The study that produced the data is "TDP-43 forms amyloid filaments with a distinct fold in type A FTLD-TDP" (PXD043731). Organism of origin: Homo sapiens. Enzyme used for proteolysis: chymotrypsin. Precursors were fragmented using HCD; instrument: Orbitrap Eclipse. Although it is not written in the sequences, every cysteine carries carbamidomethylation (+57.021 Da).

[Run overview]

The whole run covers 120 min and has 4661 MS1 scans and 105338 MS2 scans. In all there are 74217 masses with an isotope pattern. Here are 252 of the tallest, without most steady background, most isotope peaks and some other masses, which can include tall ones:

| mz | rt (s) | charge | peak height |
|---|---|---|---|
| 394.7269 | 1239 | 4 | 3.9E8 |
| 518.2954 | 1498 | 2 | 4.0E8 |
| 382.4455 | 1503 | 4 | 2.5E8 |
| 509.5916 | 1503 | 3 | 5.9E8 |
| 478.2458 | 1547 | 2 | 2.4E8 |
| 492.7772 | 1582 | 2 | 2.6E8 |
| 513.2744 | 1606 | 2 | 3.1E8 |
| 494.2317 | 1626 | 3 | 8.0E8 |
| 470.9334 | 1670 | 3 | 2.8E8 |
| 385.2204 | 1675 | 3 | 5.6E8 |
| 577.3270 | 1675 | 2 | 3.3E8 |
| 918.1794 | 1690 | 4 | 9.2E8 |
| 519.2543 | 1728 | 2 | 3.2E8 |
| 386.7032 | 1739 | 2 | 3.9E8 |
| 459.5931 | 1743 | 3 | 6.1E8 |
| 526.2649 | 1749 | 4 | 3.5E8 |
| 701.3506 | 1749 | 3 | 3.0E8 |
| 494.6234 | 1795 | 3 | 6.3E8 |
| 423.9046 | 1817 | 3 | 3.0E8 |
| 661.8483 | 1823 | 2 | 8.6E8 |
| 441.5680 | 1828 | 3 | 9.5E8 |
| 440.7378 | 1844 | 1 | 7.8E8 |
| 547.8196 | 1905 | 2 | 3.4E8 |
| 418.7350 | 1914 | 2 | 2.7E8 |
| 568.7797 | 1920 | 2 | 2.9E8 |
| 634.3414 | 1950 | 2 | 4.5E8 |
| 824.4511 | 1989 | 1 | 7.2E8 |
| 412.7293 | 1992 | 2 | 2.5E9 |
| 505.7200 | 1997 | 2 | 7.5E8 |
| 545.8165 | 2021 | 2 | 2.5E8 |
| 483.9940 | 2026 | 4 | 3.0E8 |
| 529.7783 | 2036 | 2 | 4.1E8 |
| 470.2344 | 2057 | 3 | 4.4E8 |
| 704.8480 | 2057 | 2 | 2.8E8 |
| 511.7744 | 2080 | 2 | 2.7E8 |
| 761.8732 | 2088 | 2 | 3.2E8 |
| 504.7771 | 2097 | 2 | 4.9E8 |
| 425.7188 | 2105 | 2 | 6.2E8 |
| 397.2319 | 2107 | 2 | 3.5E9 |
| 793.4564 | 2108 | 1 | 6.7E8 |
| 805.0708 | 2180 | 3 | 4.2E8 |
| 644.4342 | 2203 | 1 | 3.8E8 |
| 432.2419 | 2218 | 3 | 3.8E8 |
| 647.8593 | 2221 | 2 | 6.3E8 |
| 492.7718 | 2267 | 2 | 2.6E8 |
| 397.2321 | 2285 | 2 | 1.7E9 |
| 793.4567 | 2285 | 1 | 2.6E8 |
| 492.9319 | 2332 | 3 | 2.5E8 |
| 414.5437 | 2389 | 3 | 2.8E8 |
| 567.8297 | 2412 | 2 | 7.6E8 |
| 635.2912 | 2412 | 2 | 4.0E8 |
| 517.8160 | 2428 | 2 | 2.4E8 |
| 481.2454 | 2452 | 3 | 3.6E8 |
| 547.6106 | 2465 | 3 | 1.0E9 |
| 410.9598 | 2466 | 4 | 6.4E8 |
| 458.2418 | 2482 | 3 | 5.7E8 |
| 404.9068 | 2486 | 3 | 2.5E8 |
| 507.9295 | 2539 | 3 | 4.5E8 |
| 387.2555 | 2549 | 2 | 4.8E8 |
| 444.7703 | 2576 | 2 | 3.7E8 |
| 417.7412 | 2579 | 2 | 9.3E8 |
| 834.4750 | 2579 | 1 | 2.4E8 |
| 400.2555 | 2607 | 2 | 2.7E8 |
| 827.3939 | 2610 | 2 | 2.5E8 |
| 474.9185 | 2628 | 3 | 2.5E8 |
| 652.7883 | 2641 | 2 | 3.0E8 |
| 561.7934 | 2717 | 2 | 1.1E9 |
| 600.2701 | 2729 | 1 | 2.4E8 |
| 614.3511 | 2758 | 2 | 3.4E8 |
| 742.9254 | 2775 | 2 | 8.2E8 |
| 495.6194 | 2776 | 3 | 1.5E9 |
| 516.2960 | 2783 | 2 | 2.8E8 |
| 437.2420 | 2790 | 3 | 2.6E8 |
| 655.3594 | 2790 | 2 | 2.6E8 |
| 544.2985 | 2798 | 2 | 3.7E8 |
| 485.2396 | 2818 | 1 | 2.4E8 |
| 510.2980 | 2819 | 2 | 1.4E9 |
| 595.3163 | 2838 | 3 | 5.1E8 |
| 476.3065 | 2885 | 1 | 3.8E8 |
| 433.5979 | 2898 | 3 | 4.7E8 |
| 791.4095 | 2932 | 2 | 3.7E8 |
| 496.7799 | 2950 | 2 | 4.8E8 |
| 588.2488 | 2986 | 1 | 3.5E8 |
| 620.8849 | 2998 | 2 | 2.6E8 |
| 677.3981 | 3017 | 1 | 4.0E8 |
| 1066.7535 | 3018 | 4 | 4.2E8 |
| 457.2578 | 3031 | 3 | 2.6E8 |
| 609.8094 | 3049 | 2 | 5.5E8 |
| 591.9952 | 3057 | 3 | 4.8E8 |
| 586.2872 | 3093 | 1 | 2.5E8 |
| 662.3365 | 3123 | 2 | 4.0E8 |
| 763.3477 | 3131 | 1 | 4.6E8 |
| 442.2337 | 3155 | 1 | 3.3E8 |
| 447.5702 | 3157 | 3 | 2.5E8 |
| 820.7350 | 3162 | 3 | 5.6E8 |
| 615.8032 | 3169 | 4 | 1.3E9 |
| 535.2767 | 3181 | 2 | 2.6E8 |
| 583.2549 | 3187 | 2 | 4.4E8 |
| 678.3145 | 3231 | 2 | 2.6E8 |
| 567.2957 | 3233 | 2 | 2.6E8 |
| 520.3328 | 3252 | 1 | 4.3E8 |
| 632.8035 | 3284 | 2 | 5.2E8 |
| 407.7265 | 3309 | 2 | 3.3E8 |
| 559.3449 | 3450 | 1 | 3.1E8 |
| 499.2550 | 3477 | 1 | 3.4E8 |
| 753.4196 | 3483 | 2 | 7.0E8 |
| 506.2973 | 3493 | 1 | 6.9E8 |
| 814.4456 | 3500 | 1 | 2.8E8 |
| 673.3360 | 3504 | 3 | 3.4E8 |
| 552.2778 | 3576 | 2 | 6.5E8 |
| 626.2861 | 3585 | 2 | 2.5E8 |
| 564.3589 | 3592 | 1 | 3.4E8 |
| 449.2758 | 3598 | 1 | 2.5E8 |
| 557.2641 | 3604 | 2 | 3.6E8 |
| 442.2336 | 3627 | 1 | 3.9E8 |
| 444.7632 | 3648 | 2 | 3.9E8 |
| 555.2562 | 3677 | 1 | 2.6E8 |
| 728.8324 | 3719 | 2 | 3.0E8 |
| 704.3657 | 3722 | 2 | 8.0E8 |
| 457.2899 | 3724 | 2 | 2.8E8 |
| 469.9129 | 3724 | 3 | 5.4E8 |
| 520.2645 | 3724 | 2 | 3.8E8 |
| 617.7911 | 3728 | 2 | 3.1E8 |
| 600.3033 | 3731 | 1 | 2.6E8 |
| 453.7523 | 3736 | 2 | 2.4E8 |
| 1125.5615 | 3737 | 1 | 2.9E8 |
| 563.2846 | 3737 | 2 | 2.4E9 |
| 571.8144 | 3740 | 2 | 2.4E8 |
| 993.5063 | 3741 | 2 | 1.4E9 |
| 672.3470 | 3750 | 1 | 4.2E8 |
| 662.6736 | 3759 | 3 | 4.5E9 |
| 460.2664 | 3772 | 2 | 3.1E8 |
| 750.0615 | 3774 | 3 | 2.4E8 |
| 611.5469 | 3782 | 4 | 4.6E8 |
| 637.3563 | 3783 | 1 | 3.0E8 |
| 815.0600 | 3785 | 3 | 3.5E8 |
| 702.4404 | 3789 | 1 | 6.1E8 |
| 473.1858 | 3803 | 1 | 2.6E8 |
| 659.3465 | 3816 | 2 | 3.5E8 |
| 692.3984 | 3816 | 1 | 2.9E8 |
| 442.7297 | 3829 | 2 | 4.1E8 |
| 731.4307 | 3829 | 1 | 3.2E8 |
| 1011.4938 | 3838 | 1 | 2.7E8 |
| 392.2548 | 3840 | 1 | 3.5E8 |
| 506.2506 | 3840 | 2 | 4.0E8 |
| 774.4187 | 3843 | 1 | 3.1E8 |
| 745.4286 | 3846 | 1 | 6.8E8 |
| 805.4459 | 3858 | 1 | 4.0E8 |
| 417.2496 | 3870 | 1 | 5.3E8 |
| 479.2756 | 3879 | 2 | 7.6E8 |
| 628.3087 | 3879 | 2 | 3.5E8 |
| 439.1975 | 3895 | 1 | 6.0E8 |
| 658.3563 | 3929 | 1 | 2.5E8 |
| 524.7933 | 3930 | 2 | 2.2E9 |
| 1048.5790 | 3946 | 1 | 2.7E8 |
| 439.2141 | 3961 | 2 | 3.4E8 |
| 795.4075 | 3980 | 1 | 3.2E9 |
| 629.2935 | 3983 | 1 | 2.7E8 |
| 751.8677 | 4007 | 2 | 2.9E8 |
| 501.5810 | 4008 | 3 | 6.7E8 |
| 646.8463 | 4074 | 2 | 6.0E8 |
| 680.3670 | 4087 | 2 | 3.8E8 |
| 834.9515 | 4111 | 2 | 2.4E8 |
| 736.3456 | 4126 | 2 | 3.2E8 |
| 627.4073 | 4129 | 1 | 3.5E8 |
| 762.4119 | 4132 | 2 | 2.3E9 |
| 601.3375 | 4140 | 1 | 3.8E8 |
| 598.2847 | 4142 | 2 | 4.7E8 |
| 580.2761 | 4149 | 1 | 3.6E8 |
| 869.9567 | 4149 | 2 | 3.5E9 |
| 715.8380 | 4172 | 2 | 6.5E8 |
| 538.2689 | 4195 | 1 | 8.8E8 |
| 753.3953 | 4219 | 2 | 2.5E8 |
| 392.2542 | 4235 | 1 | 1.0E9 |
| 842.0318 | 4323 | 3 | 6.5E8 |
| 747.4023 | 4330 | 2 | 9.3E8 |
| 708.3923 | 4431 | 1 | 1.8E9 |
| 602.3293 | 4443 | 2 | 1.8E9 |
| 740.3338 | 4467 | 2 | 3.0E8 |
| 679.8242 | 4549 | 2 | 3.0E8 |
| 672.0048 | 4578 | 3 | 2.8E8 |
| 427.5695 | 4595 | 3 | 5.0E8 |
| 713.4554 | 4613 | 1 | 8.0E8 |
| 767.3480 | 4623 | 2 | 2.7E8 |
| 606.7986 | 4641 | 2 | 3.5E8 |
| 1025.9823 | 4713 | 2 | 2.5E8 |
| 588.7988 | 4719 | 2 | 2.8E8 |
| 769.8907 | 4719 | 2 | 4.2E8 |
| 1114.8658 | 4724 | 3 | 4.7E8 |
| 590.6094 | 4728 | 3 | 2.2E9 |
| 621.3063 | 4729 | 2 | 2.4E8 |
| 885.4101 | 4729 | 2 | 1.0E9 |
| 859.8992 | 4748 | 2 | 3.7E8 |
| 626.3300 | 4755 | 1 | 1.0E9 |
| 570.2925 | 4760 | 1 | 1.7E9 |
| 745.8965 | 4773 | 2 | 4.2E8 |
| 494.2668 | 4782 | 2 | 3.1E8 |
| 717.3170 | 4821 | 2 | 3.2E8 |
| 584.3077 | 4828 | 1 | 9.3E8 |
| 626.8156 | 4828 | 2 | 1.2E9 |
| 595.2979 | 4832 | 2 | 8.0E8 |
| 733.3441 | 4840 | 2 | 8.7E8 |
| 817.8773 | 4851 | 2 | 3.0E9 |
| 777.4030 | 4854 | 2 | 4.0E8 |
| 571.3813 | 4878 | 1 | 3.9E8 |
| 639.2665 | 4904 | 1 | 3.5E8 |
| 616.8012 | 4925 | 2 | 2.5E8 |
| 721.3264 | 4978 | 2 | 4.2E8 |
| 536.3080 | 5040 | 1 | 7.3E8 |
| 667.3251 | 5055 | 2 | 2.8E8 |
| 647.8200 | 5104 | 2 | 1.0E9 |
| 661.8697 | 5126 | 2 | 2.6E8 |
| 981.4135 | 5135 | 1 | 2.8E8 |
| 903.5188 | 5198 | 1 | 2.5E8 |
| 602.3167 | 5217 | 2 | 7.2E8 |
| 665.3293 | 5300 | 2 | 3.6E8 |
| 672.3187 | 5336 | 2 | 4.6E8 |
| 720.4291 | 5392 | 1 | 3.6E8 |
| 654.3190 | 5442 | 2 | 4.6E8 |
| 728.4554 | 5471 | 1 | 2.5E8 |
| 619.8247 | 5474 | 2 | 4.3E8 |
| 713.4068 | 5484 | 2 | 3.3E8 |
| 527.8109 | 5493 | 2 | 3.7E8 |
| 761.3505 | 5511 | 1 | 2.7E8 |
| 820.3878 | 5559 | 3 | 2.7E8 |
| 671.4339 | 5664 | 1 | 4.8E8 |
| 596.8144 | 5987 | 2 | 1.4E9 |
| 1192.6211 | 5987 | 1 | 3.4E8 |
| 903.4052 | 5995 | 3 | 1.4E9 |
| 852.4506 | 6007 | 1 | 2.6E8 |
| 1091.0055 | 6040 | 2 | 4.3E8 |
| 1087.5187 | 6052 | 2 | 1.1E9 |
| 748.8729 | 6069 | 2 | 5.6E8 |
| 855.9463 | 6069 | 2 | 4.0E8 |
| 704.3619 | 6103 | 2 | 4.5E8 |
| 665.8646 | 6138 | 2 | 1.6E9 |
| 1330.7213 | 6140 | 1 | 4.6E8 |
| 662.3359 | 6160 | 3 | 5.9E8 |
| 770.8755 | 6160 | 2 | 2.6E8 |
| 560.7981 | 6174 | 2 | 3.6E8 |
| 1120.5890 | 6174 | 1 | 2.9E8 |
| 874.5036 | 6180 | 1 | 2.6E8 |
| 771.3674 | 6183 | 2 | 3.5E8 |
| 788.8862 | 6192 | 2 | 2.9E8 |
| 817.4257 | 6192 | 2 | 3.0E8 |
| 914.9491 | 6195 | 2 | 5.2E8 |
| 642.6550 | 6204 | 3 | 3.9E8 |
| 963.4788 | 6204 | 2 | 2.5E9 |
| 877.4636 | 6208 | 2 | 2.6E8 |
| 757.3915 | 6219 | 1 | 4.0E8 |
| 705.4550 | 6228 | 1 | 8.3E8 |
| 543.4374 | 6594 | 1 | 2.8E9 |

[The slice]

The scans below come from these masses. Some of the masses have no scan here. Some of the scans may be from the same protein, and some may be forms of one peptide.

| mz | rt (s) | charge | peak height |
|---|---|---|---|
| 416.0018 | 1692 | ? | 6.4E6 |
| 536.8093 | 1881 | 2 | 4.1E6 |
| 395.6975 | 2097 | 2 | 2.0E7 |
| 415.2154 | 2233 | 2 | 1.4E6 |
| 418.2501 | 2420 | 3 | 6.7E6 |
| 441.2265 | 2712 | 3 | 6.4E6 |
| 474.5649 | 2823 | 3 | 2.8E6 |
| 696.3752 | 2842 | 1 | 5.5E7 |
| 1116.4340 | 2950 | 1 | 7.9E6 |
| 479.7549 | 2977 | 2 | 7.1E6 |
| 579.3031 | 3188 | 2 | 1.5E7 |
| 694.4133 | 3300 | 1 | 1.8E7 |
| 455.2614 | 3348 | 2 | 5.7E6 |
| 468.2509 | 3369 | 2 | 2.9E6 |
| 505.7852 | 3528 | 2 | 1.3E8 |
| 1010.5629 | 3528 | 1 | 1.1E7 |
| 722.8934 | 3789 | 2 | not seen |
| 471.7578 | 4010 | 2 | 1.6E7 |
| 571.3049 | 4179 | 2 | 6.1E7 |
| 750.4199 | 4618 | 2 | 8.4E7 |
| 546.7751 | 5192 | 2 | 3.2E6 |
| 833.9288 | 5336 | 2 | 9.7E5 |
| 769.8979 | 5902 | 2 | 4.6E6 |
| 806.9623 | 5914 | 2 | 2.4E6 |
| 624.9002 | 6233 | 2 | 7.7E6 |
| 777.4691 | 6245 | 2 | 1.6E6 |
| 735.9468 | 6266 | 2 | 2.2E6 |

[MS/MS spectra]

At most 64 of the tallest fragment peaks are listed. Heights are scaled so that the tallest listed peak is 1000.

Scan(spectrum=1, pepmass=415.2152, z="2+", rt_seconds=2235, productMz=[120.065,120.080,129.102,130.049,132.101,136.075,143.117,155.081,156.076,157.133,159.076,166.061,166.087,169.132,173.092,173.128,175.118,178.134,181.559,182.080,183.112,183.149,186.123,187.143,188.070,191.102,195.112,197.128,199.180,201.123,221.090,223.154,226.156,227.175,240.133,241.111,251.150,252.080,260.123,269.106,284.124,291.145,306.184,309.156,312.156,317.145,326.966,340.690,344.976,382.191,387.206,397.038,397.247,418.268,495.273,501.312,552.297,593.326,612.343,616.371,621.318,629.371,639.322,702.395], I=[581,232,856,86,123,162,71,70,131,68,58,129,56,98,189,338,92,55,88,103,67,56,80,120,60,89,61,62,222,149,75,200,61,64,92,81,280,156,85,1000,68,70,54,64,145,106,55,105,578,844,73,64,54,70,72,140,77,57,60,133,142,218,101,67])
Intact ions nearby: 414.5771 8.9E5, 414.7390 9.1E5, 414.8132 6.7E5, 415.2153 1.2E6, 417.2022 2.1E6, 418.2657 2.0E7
Best match: MHLIGSAT 0.99
Source protein: ATP synthase F(0) complex subunit a (MT-ATP6, P00846)
What each peak is:
b2: 269.106
b3: 382.191
y1: 120.065
y2-H2O: 173.092
b6-H2O: 621.318
y4-H2O: 317.145
y7-H2O++: 340.690
b6: 639.322
y2: 191.102
y3-H2O: 260.123
a2: 241.111
b5: 552.297
b4: 495.273

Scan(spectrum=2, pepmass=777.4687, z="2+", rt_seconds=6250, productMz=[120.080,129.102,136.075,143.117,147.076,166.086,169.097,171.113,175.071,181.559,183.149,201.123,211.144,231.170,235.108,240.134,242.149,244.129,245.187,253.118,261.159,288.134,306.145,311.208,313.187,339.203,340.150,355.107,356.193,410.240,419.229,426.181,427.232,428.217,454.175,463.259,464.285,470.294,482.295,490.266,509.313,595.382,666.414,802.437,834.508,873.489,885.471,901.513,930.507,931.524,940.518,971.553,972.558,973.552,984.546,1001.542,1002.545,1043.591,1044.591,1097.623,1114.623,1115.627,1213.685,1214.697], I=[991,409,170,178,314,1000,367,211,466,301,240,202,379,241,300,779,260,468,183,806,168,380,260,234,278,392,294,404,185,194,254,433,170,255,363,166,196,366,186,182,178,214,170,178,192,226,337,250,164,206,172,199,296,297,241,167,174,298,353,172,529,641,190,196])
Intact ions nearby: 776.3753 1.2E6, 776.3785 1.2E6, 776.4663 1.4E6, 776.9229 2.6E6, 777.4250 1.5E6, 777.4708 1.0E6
Best match: ASFIAPTILGLPAAVL 0.90
Source protein: ATP synthase F(0) complex subunit a (MT-ATP6, P00846)
What each peak is:
imm(F): 120.080
b3-H2O: 288.134
y5: 470.294
b3: 306.145
b4: 419.229
y2: 231.170
b10: 971.553
b5: 490.266

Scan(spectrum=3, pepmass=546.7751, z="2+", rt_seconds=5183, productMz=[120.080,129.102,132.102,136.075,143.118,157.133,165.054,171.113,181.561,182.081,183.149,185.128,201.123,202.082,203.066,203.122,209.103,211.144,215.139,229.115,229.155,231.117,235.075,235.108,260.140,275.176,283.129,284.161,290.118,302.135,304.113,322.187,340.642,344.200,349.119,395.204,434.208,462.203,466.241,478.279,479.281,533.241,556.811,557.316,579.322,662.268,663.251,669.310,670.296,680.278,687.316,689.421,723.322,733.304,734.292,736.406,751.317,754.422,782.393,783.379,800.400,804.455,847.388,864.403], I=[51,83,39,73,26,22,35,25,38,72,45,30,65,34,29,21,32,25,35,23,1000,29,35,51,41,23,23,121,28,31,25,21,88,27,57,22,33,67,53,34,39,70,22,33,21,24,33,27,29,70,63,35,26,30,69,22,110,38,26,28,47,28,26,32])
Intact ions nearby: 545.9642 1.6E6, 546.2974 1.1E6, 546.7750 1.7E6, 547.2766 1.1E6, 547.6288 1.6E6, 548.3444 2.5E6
Best match: SM(ox)NLAM(ox)AIPL 0.99
Source protein: ATP synthase F(0) complex subunit a (MT-ATP6, P00846)
What each peak is:
y2: 229.155
b7: 751.317
b6: 680.278
b5: 533.241
b7-NH3: 734.292
b4: 462.203
b7-CH4SO: 687.316
b3: 349.119
b8-CH4SO: 800.400
y1: 132.102
b2: 235.075
b6-NH3: 663.251
a4: 434.208
b8: 864.403
b7-H2O: 733.304
int(LA): 185.128
int(AM(ox)A): 290.118
a7: 723.322
y2-H2O: 211.144
b6-H2O: 662.268
int(LA-CO): 157.133

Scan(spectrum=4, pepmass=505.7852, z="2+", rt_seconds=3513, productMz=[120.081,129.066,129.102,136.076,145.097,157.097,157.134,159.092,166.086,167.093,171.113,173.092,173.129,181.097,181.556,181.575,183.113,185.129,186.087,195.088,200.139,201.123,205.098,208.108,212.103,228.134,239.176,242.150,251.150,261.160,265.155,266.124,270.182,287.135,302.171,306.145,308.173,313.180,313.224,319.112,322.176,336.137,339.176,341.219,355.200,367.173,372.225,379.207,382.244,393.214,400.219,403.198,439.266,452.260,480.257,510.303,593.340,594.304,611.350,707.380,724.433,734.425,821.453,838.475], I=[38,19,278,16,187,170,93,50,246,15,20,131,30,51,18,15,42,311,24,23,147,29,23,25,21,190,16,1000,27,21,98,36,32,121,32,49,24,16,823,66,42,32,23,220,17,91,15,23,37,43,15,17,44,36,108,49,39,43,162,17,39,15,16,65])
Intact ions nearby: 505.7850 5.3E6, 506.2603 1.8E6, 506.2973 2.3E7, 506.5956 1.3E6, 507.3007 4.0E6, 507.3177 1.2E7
Best match: TANITAGHLL 0.99
Source protein: ATP synthase F(0) complex subunit a (MT-ATP6, P00846)
What each peak is:
a2: 145.097
y6: 611.350
b2: 173.092
b3: 287.135
y8: 838.475
y5: 510.303
y4: 439.266
y6-H2O: 593.340
y7: 724.433
y3: 382.244
y8-NH3: 821.453
b4: 400.219
a4: 372.225

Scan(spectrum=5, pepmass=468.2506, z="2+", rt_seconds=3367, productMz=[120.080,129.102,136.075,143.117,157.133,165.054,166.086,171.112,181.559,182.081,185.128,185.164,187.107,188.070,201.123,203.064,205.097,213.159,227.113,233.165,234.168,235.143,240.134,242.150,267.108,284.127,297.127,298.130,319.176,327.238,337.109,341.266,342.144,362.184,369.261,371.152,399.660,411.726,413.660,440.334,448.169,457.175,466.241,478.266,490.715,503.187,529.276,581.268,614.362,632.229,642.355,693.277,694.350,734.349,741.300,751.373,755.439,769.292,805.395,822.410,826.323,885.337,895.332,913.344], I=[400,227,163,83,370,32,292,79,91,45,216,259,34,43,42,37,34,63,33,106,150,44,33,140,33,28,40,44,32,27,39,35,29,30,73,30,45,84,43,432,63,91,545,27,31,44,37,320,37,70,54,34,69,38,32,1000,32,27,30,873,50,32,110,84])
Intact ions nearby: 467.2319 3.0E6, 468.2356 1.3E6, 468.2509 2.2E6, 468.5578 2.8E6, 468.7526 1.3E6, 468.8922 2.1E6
Best match: IAGLDSRGF 0.99
Source protein: Adenine phosphoribosyltransferase (APRT, P07741)
What each peak is:
y7: 751.373
y8: 822.410
y4: 466.241
imm(F): 120.080
a2: 157.133
y5: 581.268
y1: 166.086
b2: 185.128
b3: 242.150
int(GL-CO): 143.117
int(GL): 171.112
y6: 694.350
y7-NH3: 734.349
int(DS): 203.064
y2-H2O: 205.097
y3-NH3: 362.184

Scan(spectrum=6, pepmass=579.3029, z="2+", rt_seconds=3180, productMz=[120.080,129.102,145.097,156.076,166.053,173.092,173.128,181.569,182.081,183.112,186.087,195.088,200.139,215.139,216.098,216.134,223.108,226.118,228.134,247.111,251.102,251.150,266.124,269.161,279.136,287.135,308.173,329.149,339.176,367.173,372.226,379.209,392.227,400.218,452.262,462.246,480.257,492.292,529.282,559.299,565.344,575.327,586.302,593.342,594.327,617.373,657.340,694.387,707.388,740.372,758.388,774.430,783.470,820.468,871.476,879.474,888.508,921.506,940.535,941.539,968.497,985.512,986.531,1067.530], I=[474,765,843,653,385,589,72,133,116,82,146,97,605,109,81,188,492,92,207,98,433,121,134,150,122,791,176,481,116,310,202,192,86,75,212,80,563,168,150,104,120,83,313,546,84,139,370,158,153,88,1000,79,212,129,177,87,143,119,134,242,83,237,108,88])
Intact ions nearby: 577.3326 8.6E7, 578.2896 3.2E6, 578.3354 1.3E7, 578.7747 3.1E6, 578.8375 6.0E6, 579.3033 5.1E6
Relative to scan 4, this peptide measures about 147.04 Da heavier. The peaks in common include that scan's b2, b3 and b4. Moved by the same mass: that scan's y3 to 529.282 (y4 here), y4 to 586.302 (y5 here), y5 to 657.340 (y6 here), y6 to 758.388 (y7 here), y7 to 871.476 (y8 here).
Best match: TANITAGHLLM(ox) 0.99
Source protein: ATP synthase F(0) complex subunit a (MT-ATP6, P00846)
What each peak is:
y7: 758.388
a2: 145.097
b3: 287.135
b2: 173.092
y6-CH4SO: 593.342
y1: 166.053
y6: 657.340
y5: 586.302
int(TAGH): 367.173
y9: 985.512
a4: 372.226
int(AGHL): 379.209
y8: 871.476
int(GHL): 308.173
y7-CH4SO: 694.387
y4: 529.282
int(AGH): 266.124
y2: 279.136
y2-CH4SO: 215.139
y7-H2O: 740.372
b9: 879.474
y3: 392.227
y9-NH3: 968.497
b4: 400.218

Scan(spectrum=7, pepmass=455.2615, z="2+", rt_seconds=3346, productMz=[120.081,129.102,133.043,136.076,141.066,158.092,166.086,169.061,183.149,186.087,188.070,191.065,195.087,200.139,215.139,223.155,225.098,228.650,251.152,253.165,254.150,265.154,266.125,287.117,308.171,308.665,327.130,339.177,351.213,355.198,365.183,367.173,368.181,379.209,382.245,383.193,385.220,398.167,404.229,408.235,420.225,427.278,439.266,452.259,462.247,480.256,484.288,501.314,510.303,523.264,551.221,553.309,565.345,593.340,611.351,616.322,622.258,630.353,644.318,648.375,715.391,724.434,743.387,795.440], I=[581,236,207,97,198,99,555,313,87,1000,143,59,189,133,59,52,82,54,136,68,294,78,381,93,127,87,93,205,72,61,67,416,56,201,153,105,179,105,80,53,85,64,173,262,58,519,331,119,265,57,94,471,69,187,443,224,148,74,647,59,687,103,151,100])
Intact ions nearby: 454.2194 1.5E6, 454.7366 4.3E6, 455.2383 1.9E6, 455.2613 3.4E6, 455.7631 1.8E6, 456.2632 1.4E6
Compared with scan 4, the neutral mass is about 101.05 Da lighter. Shared peaks include that scan's y3, y4, y5, y6 and y7. Shifted by that mass: scan 4's b3 to 186.087 (b2 here).
Best match: ANITAGHLL 0.95
Source protein: ATP synthase F(0) complex subunit a (MT-ATP6, P00846)
What each peak is:
b2: 186.087
y6: 611.351
int(TAGH): 367.173
int(AGH): 266.125
b2-NH3: 169.061
y5: 510.303
int(AGHL): 379.209
y6-H2O: 593.340
y4: 439.266
y3: 382.245
int(GHL): 308.171
b4-NH3: 383.193
y7: 724.434
a2: 158.092

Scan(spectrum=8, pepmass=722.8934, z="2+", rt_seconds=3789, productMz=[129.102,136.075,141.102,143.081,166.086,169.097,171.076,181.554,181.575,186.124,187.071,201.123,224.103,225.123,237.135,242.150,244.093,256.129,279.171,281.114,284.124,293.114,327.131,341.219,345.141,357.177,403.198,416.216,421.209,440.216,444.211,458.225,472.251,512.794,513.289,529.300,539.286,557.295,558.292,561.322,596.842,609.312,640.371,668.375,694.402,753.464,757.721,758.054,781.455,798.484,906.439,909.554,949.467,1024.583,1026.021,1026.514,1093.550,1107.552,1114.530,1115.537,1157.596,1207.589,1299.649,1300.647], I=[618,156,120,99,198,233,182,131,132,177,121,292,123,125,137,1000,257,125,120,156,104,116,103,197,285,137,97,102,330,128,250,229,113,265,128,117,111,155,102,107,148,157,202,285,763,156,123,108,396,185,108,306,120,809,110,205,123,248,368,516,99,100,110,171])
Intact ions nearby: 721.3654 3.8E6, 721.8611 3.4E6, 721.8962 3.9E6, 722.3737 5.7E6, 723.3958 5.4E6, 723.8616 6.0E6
Best match: RDISPVLKDPASF 0.99
Source protein: Adenine phosphoribosyltransferase (APRT, P07741)
What each peak is:
b9: 1024.583
b7: 781.455
y4: 421.209
b8: 909.554
b6: 668.375
b9++: 512.794
y1: 166.086
a7: 753.464
b11++: 596.842
int(PAS): 256.129
b4: 472.251
b10++: 561.322
int(DPA): 284.124
y4-H2O: 403.198

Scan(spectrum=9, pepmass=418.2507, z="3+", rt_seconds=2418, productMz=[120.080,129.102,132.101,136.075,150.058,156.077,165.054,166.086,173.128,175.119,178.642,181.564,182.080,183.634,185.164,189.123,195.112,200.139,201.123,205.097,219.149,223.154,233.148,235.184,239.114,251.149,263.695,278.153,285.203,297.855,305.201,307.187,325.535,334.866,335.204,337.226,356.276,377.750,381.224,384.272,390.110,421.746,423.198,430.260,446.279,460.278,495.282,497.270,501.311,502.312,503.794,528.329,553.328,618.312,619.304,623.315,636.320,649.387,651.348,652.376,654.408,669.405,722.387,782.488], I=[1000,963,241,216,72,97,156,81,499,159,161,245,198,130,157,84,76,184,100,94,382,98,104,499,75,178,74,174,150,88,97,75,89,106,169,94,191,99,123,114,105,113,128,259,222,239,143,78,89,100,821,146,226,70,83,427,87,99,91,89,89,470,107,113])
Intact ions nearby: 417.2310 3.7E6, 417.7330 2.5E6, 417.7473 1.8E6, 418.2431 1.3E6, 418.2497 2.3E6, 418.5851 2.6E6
Best match: RKVLGDIHTTL 0.99
Source protein: Ganglioside-induced differentiation-associated protein 1-like 1 (GDAP1L1, Q96MZ0)
What each peak is:
b6: 669.405
y1: 132.101
b8++: 460.278
a3: 356.276
b6++: 335.204
b2: 285.203
b3-H2O++: 183.634
b3: 384.272
b7: 782.488
y2: 233.148
b6-NH3: 652.376

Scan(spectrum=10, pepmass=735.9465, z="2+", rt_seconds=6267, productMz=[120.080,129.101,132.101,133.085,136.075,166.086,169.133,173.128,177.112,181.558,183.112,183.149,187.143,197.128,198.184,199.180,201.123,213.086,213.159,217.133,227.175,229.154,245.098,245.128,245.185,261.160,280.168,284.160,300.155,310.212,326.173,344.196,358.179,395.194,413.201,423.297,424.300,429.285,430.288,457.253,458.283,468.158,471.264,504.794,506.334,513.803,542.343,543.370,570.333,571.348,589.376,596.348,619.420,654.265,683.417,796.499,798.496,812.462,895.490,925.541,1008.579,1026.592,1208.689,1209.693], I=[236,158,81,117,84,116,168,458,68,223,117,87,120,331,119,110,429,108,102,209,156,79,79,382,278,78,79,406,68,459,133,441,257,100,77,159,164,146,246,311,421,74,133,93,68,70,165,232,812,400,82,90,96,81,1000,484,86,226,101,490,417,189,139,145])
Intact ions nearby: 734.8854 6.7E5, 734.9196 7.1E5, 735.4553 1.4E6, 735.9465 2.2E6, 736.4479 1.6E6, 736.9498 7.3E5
Best match: IPM(ox)LVIIETISLL 0.85; else PM(ox)LVIIETISLLI 0.10
Source protein: ATP synthase F(0) complex subunit a (MT-ATP6, P00846)
What each peak is (first sequence):
b6: 683.417
b5: 570.333
b8: 925.541
b7: 796.499
b9-H2O: 1008.579
y2: 245.185
b3: 358.179
b9: 1026.592
y2-H2O: 227.175
b11-H2O isotope: 1209.693
b11-H2O: 1208.689
b4: 471.264
b6-CH4SO: 619.420
a2: 183.149
y1: 132.101
b5-CH4SO: 506.334

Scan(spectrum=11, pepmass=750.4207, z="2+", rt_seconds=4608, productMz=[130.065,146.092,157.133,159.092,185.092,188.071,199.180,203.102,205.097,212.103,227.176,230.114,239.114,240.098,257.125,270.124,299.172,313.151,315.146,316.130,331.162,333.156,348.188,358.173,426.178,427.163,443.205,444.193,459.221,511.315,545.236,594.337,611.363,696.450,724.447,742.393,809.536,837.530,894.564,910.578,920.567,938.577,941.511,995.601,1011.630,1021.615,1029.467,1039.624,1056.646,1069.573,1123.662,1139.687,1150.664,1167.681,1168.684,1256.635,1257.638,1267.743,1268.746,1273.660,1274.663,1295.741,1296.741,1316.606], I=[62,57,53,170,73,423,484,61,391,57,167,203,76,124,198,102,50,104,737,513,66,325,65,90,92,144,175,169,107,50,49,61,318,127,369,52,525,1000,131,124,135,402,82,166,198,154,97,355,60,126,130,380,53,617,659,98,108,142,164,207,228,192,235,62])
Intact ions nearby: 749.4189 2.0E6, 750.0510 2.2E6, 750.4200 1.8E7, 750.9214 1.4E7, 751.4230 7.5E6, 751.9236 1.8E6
Best match: LINNRLITTQQW 0.99
Source protein: ATP synthase F(0) complex subunit a (MT-ATP6, P00846)
What each peak is:
b7: 837.530
y2-H2O: 315.146
b10 isotope: 1168.684
b10: 1167.681
a7: 809.536
y2-NH3: 316.130
a2: 199.180
b8: 938.577
y1: 205.097
a10: 1139.687
b6: 724.447
b9: 1039.624
y2: 333.156
b5: 611.363
b11 isotope: 1296.741
y10 isotope: 1274.663
y10: 1273.660
int(TQ): 230.114
a9: 1011.630
int(QQ): 257.125
b11: 1295.741
y3-H2O: 443.205
imm(W): 159.092
y3-NH3: 444.193
b2: 227.176
a11 isotope: 1268.746
b9-H2O: 1021.615
a11: 1267.743
b8-H2O: 920.567
a6: 696.450
a8: 910.578
y10-NH3 isotope: 1257.638
int(TTQQ): 459.221
int(TTQ-H2O): 313.151
y10-NH3: 1256.635
int(TQQ): 358.173
int(TT-H2O): 185.092
int(TTQ): 331.162
int(TT): 203.102
b5-NH3: 594.337
int(TQ-H2O): 212.103
b10-NH3: 1150.664
b9-H2O++: 511.315
y4-NH3: 545.236

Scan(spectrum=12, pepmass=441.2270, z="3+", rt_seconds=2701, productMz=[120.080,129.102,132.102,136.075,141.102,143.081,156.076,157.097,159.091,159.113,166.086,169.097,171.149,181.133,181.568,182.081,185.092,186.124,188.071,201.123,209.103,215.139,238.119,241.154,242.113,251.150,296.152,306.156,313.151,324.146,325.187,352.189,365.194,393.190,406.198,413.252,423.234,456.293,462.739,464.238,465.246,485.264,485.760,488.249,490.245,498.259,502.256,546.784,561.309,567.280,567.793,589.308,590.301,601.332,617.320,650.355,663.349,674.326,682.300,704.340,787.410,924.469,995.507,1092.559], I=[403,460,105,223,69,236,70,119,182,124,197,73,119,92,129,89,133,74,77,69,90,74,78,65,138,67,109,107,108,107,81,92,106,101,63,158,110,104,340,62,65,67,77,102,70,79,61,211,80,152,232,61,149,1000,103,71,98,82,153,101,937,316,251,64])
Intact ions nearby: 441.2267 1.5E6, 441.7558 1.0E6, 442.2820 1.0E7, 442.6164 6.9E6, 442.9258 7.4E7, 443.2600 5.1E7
Best match: AASPAHWPRESL 0.99
Source protein: Ganglioside-induced differentiation-associated protein 1-like 1 (GDAP1L1, Q96MZ0)
What each peak is:
y5: 601.332
y6: 787.410
y7++: 462.739
y7: 924.469
y8: 995.507
b2: 143.081
y9++: 546.784
imm(W): 159.091
y10++: 590.301
int(SP): 185.092
int(SP-CO): 157.097
int(HW-CO): 296.152
int(HW): 324.146
int(PAH): 306.156
y1: 132.102
int(SPAH): 393.190
int(AH): 209.103
y8++: 498.259
int(PA): 169.097
y2-H2O: 201.123
int(PA-CO): 141.102
y9: 1092.559

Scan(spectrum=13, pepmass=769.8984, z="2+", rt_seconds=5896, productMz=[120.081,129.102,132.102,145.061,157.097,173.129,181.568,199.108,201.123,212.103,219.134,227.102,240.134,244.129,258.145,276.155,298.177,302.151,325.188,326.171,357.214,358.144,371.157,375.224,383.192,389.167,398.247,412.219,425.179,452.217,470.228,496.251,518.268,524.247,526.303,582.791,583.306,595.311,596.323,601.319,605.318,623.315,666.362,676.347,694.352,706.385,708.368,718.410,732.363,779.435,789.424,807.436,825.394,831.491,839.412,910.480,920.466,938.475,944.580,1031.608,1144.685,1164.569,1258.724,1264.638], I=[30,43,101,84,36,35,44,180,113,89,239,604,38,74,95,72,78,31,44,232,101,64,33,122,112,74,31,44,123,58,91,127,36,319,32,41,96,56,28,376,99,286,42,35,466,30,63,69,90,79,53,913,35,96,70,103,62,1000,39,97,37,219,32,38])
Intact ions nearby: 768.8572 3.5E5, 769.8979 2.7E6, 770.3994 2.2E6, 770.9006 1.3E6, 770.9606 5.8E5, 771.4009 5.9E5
Best match: TGEHVVALMPEVGSL 0.99
Source protein: Ganglioside-induced differentiation-associated protein 1-like 1 (GDAP1L1, Q96MZ0)
What each peak is:
b9: 938.475
b8: 807.436
int(PE): 227.102
b7: 694.352
y6: 601.319
b5: 524.247
b6: 623.315
y2: 219.134
int(PEV): 326.171
b11: 1164.569
int(PE-CO): 199.108
a5: 496.251
b4: 425.179
y4: 375.224
y2-H2O: 201.123
int(PEVG): 383.192
a9: 910.480
y1: 132.102
y4-H2O: 357.214
y6-H2O: 583.306
y3-H2O: 258.145
int(PEVGS): 470.228
y7: 732.363
int(GS): 145.061
int(VGS): 244.129
y3: 276.155
int(MPE): 358.144
b9-H2O: 920.466
b8-H2O: 789.424
int(VG-CO): 129.102
a7: 666.362
b11++: 582.791
int(VG): 157.097
b10++: 518.268
b7-H2O: 676.347

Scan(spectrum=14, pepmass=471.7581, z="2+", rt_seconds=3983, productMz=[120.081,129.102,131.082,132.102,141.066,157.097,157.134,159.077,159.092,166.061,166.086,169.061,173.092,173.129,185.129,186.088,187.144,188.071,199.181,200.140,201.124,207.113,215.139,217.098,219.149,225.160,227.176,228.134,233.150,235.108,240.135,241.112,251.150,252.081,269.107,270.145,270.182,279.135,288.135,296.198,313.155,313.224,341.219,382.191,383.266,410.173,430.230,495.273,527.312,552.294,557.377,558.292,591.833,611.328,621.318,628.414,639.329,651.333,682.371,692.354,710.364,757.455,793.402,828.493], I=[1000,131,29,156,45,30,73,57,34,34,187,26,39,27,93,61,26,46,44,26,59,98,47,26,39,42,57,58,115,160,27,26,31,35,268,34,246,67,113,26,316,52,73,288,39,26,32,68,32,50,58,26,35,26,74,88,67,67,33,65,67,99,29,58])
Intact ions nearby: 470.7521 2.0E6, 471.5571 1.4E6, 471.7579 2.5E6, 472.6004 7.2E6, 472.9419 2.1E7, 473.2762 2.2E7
Relative to scan 1, the neutral mass is about 113.09 Da heavier. The peaks in common include scan 1's b2, b3, b4, b5 and b6. Shifted by that mass: that scan's y1 to 233.150 (y2 here).
Best match: MHLIGSATL 0.99
Source protein: ATP synthase F(0) complex subunit a (MT-ATP6, P00846)
What each peak is:
b3: 382.191
b2: 269.107
y1: 132.102
y2: 233.150
b6-H2O: 621.318
b4: 495.273
b6: 639.329
b7: 710.364
b7-H2O: 692.354
b5: 552.294
y2-H2O: 215.139
a7: 682.371
y5-H2O: 430.230
b8-H2O: 793.402
a2: 241.112

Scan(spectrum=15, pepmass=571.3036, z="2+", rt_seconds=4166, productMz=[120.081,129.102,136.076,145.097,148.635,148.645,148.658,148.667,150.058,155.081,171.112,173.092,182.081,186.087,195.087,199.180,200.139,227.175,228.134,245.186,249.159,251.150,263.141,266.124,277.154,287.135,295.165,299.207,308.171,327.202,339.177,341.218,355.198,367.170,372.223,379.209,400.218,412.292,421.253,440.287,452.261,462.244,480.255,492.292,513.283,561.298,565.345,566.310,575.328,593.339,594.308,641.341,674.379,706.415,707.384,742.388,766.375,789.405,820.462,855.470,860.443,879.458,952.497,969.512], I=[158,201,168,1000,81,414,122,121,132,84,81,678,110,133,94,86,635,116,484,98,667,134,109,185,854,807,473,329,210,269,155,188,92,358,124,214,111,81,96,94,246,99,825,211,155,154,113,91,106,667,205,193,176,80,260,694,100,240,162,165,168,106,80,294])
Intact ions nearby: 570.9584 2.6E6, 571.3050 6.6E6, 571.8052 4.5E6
Against scan 6, the neutral mass is about 16.00 Da lighter. The peaks in common include that scan's b2, b3, b4 and b9. Shifted by that mass: that scan's y1 to 150.058, y2 to 263.141, y4 to 513.283, y6 to 641.341, y7 to 742.388.
Best match: TANITAGHLLM 0.99
Source protein: ATP synthase F(0) complex subunit a (MT-ATP6, P00846)
What each peak is:
a2: 145.097
b3: 287.135
y7: 742.388
b2: 173.092
int(TAGH): 367.170
y9: 969.512
int(AGHL): 379.209
int(GHL): 308.171
y6: 641.341
int(AGH): 266.124
y8: 855.470
y4: 513.283
y1: 150.058
a4: 372.223
b4: 400.218
y2: 263.141
b9: 879.458
b8: 766.375
int(GHLL): 421.253
b2-H2O: 155.081
y9-NH3: 952.497

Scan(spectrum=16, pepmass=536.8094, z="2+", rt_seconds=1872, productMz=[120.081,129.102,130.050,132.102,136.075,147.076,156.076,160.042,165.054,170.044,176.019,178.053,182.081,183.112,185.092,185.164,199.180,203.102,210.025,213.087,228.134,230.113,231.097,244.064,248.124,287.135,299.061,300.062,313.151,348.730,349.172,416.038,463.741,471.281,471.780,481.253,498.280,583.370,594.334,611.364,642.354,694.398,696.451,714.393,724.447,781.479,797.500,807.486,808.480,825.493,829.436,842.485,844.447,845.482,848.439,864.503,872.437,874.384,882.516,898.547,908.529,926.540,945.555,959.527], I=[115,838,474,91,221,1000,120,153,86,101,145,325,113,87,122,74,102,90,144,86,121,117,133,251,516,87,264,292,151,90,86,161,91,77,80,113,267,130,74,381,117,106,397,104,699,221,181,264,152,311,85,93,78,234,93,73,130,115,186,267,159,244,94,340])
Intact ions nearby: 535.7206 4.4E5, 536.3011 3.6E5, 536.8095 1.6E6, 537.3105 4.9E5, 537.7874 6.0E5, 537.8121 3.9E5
Best match: INNRLITTQ 0.99
Source protein: ATP synthase F(0) complex subunit a (MT-ATP6, P00846)
What each peak is:
y1: 147.076
b6: 724.447
y2: 248.124
y1-NH3: 130.050
a6: 696.451
b5: 611.364
y8: 959.527
b7: 825.493
a8: 898.547
b4: 498.280
b7-H2O: 807.486
b8: 926.540
y7: 845.482
a7: 797.500
b8-H2O: 908.529
y2-NH3: 231.097
a5: 583.370
int(TT-H2O): 185.092
b2: 228.134
y2-H2O: 230.113
b4-NH3: 481.253
int(TT): 203.102
y3: 349.172
b5-NH3: 594.334

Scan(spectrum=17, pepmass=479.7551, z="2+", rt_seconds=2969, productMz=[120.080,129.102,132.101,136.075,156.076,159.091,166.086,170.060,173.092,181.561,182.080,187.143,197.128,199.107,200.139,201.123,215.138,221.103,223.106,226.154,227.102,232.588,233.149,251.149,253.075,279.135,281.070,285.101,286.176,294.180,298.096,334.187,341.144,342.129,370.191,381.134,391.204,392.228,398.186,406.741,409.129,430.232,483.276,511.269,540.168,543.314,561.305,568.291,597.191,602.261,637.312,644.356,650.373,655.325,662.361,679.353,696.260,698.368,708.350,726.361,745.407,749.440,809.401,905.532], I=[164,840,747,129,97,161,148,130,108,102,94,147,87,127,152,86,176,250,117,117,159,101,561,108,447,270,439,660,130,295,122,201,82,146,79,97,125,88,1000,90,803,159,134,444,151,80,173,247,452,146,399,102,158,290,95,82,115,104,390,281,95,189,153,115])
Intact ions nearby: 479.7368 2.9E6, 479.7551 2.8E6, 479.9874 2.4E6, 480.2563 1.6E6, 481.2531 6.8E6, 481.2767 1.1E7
Relative to scan 14, the neutral mass is about 15.99 Da heavier. Shared peaks include that scan's y1 and y2. Shifted by that mass: that scan's b2 to 285.101, b3 to 398.186, b4 to 511.269, b5 to 568.291, b6 to 655.325.
Best match: M(ox)HLIGSATL 0.98
Source protein: ATP synthase F(0) complex subunit a (MT-ATP6, P00846)
What each peak is:
b3: 398.186
y1: 132.101
b2: 285.101
y2: 233.149
b4: 511.269
b6-H2O: 637.312
b7-H2O: 708.350
b6: 655.325
b7: 726.361
b2-CH4SO: 221.103
b5: 568.291
b3-CH4SO: 334.187
y2-H2O: 215.138
y5-H2O: 430.232
b8-H2O: 809.401
a4: 483.276
y3-H2O: 286.176
a7: 698.368
b7-CH4SO: 662.361
y6-H2O: 543.314
a3: 370.191

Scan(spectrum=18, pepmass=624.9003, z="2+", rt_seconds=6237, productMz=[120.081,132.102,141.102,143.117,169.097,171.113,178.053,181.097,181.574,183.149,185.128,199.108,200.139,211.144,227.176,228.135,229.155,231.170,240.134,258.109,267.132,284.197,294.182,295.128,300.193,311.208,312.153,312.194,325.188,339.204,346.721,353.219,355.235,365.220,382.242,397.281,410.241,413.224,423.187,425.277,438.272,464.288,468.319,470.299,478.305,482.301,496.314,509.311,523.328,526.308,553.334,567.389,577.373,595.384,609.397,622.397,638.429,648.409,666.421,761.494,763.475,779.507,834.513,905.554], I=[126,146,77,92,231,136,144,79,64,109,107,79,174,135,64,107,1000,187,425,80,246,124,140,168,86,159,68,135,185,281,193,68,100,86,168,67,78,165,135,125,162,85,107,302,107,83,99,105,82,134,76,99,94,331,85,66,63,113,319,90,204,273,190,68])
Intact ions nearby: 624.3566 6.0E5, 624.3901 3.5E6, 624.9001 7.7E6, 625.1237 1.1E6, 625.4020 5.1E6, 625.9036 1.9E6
Best match: PTLAIIGLIQPL 0.45; else IAPTILGLPAAVL 0.45
What each peak is (first sequence):
y2: 229.155
b7: 666.421
y4: 470.299
y3-H2O: 339.204
b8: 779.507
y1: 132.102
b3-H2O: 294.182
a2: 171.113
y2-H2O: 211.144
b3: 312.194
a3: 284.197
b7-H2O: 648.409
b5-H2O: 478.305
a5: 468.319
int(LIQ): 355.235
b5: 496.314
b8-H2O: 761.494
b4-H2O: 365.220
b6: 609.397
b2-H2O: 181.097
b2: 199.108
int(IIGL): 397.281
a7: 638.429

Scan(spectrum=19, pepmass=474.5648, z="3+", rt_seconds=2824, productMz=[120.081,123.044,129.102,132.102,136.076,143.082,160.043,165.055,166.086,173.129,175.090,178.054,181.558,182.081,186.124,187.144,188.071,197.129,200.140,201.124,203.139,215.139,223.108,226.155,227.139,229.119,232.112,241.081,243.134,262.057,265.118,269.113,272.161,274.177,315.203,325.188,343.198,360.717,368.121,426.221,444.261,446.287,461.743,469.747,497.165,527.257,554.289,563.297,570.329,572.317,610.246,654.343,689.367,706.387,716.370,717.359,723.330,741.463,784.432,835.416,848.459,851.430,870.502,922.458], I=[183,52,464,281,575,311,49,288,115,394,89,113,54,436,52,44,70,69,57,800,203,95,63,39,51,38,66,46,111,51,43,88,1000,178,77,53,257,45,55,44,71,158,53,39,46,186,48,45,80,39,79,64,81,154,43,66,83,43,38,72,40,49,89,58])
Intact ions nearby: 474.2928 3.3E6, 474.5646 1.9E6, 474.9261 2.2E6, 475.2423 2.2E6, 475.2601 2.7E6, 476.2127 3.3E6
Best match: MAKILEHDDVSY as its M+1 isotope 0.90
Source protein: Ganglioside-induced differentiation-associated protein 1-like 1 (GDAP1L1, Q96MZ0)
What each peak is:
imm(Y): 136.076
y1: 182.081
b9++: 527.257
a2: 175.090
y2: 269.113
b4: 444.261
b8++: 469.747

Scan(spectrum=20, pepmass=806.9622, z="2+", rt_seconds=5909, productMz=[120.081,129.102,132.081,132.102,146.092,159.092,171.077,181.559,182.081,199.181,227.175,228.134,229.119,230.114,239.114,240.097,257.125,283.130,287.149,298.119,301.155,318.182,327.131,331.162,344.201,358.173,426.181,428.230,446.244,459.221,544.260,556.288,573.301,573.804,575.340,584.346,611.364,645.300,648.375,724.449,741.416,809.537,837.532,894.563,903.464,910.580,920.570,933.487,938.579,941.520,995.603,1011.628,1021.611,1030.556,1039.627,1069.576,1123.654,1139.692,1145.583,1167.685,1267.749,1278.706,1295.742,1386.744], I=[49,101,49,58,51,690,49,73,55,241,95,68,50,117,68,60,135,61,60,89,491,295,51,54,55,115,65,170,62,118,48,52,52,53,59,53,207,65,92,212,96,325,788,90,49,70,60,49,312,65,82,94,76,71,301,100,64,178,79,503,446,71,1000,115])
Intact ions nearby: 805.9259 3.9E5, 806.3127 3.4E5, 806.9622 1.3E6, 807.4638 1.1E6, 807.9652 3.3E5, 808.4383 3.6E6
Compared with scan 11, the neutral mass is about 113.08 Da heavier. The peaks in common include that scan's b2, b5, b6, b7, b8, b9, b10 and b11. Shifted by that mass: scan 11's y1 to 318.182 (y2 here), y2 to 446.244 (y3 here), y10 to 1386.744 (y11 here).
Best match: LINNRLITTQQWL 0.99
Source protein: ATP synthase F(0) complex subunit a (MT-ATP6, P00846)
What each peak is:
b11: 1295.742
b7: 837.532
imm(W): 159.092
b10: 1167.685
a11: 1267.749
a7: 809.537
b8: 938.579
b9: 1039.627
y2: 318.182
a2: 199.181
b6: 724.449
b5: 611.364
a10: 1139.692
y3-H2O: 428.230
int(QQ): 257.125
int(TTQQ): 459.221
int(TQ): 230.114
int(TQQ): 358.173
y11: 1386.744
b12++: 741.416
b2: 227.175
a9: 1011.628
b11++: 648.375
b9-H2O: 1021.611
b11-NH3: 1278.706
a8: 910.580
int(IN): 228.134
y3: 446.244
b8-H2O: 920.570
b10-H2O++: 575.340
y1: 132.102
int(TTQ): 331.162
b10++: 584.346
y4-H2O: 556.288

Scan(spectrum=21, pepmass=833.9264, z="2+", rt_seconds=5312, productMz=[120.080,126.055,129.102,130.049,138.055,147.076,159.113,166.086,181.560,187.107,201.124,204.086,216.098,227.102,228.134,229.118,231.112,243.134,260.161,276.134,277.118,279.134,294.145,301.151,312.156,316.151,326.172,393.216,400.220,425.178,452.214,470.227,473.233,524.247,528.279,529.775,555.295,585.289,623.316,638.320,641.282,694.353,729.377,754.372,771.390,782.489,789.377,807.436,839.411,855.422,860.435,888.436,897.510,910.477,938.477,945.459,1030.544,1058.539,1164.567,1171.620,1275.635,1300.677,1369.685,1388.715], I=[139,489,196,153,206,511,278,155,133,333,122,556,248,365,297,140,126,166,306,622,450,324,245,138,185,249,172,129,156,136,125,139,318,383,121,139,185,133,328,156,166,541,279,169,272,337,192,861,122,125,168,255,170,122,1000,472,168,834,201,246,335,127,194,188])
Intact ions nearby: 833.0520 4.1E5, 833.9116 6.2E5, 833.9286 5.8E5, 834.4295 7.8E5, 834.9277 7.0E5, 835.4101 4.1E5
Against scan 13, this peptide measures about 128.06 Da heavier. The peaks in common include scan 13's b4, b5, b6, b7, b8, b9 and b11. Shifted by that mass: scan 13's y1 to 260.161 (y2 here), y6 to 729.377 (y7 here).
Best match: TGEHVVALMPEVGSLQ 0.99
Source protein: Ganglioside-induced differentiation-associated protein 1-like 1 (GDAP1L1, Q96MZ0)
What each peak is:
b9: 938.477
b8: 807.436
b7: 694.353
y1: 147.076
b5: 524.247
b6: 623.316
y2: 260.161
y7: 729.377
b11: 1164.567
int(PEV): 326.172
y2-NH3: 243.134
y1-NH3: 130.049
int(PEVGS): 470.227
b4: 425.178
a9: 910.477

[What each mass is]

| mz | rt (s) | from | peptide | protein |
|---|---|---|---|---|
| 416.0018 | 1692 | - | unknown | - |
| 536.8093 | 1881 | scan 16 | INNRLITTQ | MT-ATP6 |
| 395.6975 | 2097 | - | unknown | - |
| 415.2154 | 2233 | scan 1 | MHLIGSAT | MT-ATP6 |
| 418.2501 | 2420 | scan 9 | RKVLGDIHTTL | GDAP1L1 |
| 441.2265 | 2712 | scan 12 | AASPAHWPRESL | GDAP1L1 |
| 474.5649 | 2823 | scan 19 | MAKILEHDDVSY as its M+1 isotope | GDAP1L1 |
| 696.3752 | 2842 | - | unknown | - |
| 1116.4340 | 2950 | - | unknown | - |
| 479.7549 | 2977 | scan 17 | M(ox)HLIGSATL | MT-ATP6 |
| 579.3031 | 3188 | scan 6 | TANITAGHLLM(ox) | MT-ATP6 |
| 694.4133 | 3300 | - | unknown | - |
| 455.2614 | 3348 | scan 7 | ANITAGHLL | MT-ATP6 |
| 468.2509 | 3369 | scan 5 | IAGLDSRGF | APRT |
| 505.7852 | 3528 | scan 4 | TANITAGHLL | MT-ATP6 |
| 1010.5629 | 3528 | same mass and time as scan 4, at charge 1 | TANITAGHLL | MT-ATP6 |
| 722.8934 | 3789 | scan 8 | RDISPVLKDPASF | APRT |
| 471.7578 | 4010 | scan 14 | MHLIGSATL | MT-ATP6 |
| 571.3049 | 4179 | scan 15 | TANITAGHLLM | MT-ATP6 |
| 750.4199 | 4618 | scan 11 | LINNRLITTQQW | MT-ATP6 |
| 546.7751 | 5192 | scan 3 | SM(ox)NLAM(ox)AIPL | MT-ATP6 |
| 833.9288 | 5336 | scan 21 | TGEHVVALMPEVGSLQ | GDAP1L1 |
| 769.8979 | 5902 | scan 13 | TGEHVVALMPEVGSL | GDAP1L1 |
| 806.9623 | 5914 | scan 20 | LINNRLITTQQWL | MT-ATP6 |
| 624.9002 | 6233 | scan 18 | PTLAIIGLIQPL (only a guess) | - |
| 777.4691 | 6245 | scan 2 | ASFIAPTILGLPAAVL | MT-ATP6 |
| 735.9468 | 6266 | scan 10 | IPM(ox)LVIIETISLL | MT-ATP6 |

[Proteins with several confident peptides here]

- Scans 1, 2, 3, 4, 6, 7, 10, 11, 14, 15, 16, 17 and 20: 11 peptides of ATP synthase F(0) complex subunit a (MT-ATP6, P00846). These scans cover residues 7-22, 37-49, 99-108, 138-150 and 161-179 of its 226 residues.
- Scans 5 and 8: 2 peptides of Adenine phosphoribosyltransferase (APRT, P07741). These scans cover residues 27-39 and 61-69 of its 180 residues.
- Scans 9, 12, 13, 19 and 21: 5 peptides of Ganglioside-induced differentiation-associated protein 1-like 1 (GDAP1L1, Q96MZ0). These scans cover residues 36-47, 123-138, 215-226 and 312-322 of its 367 residues.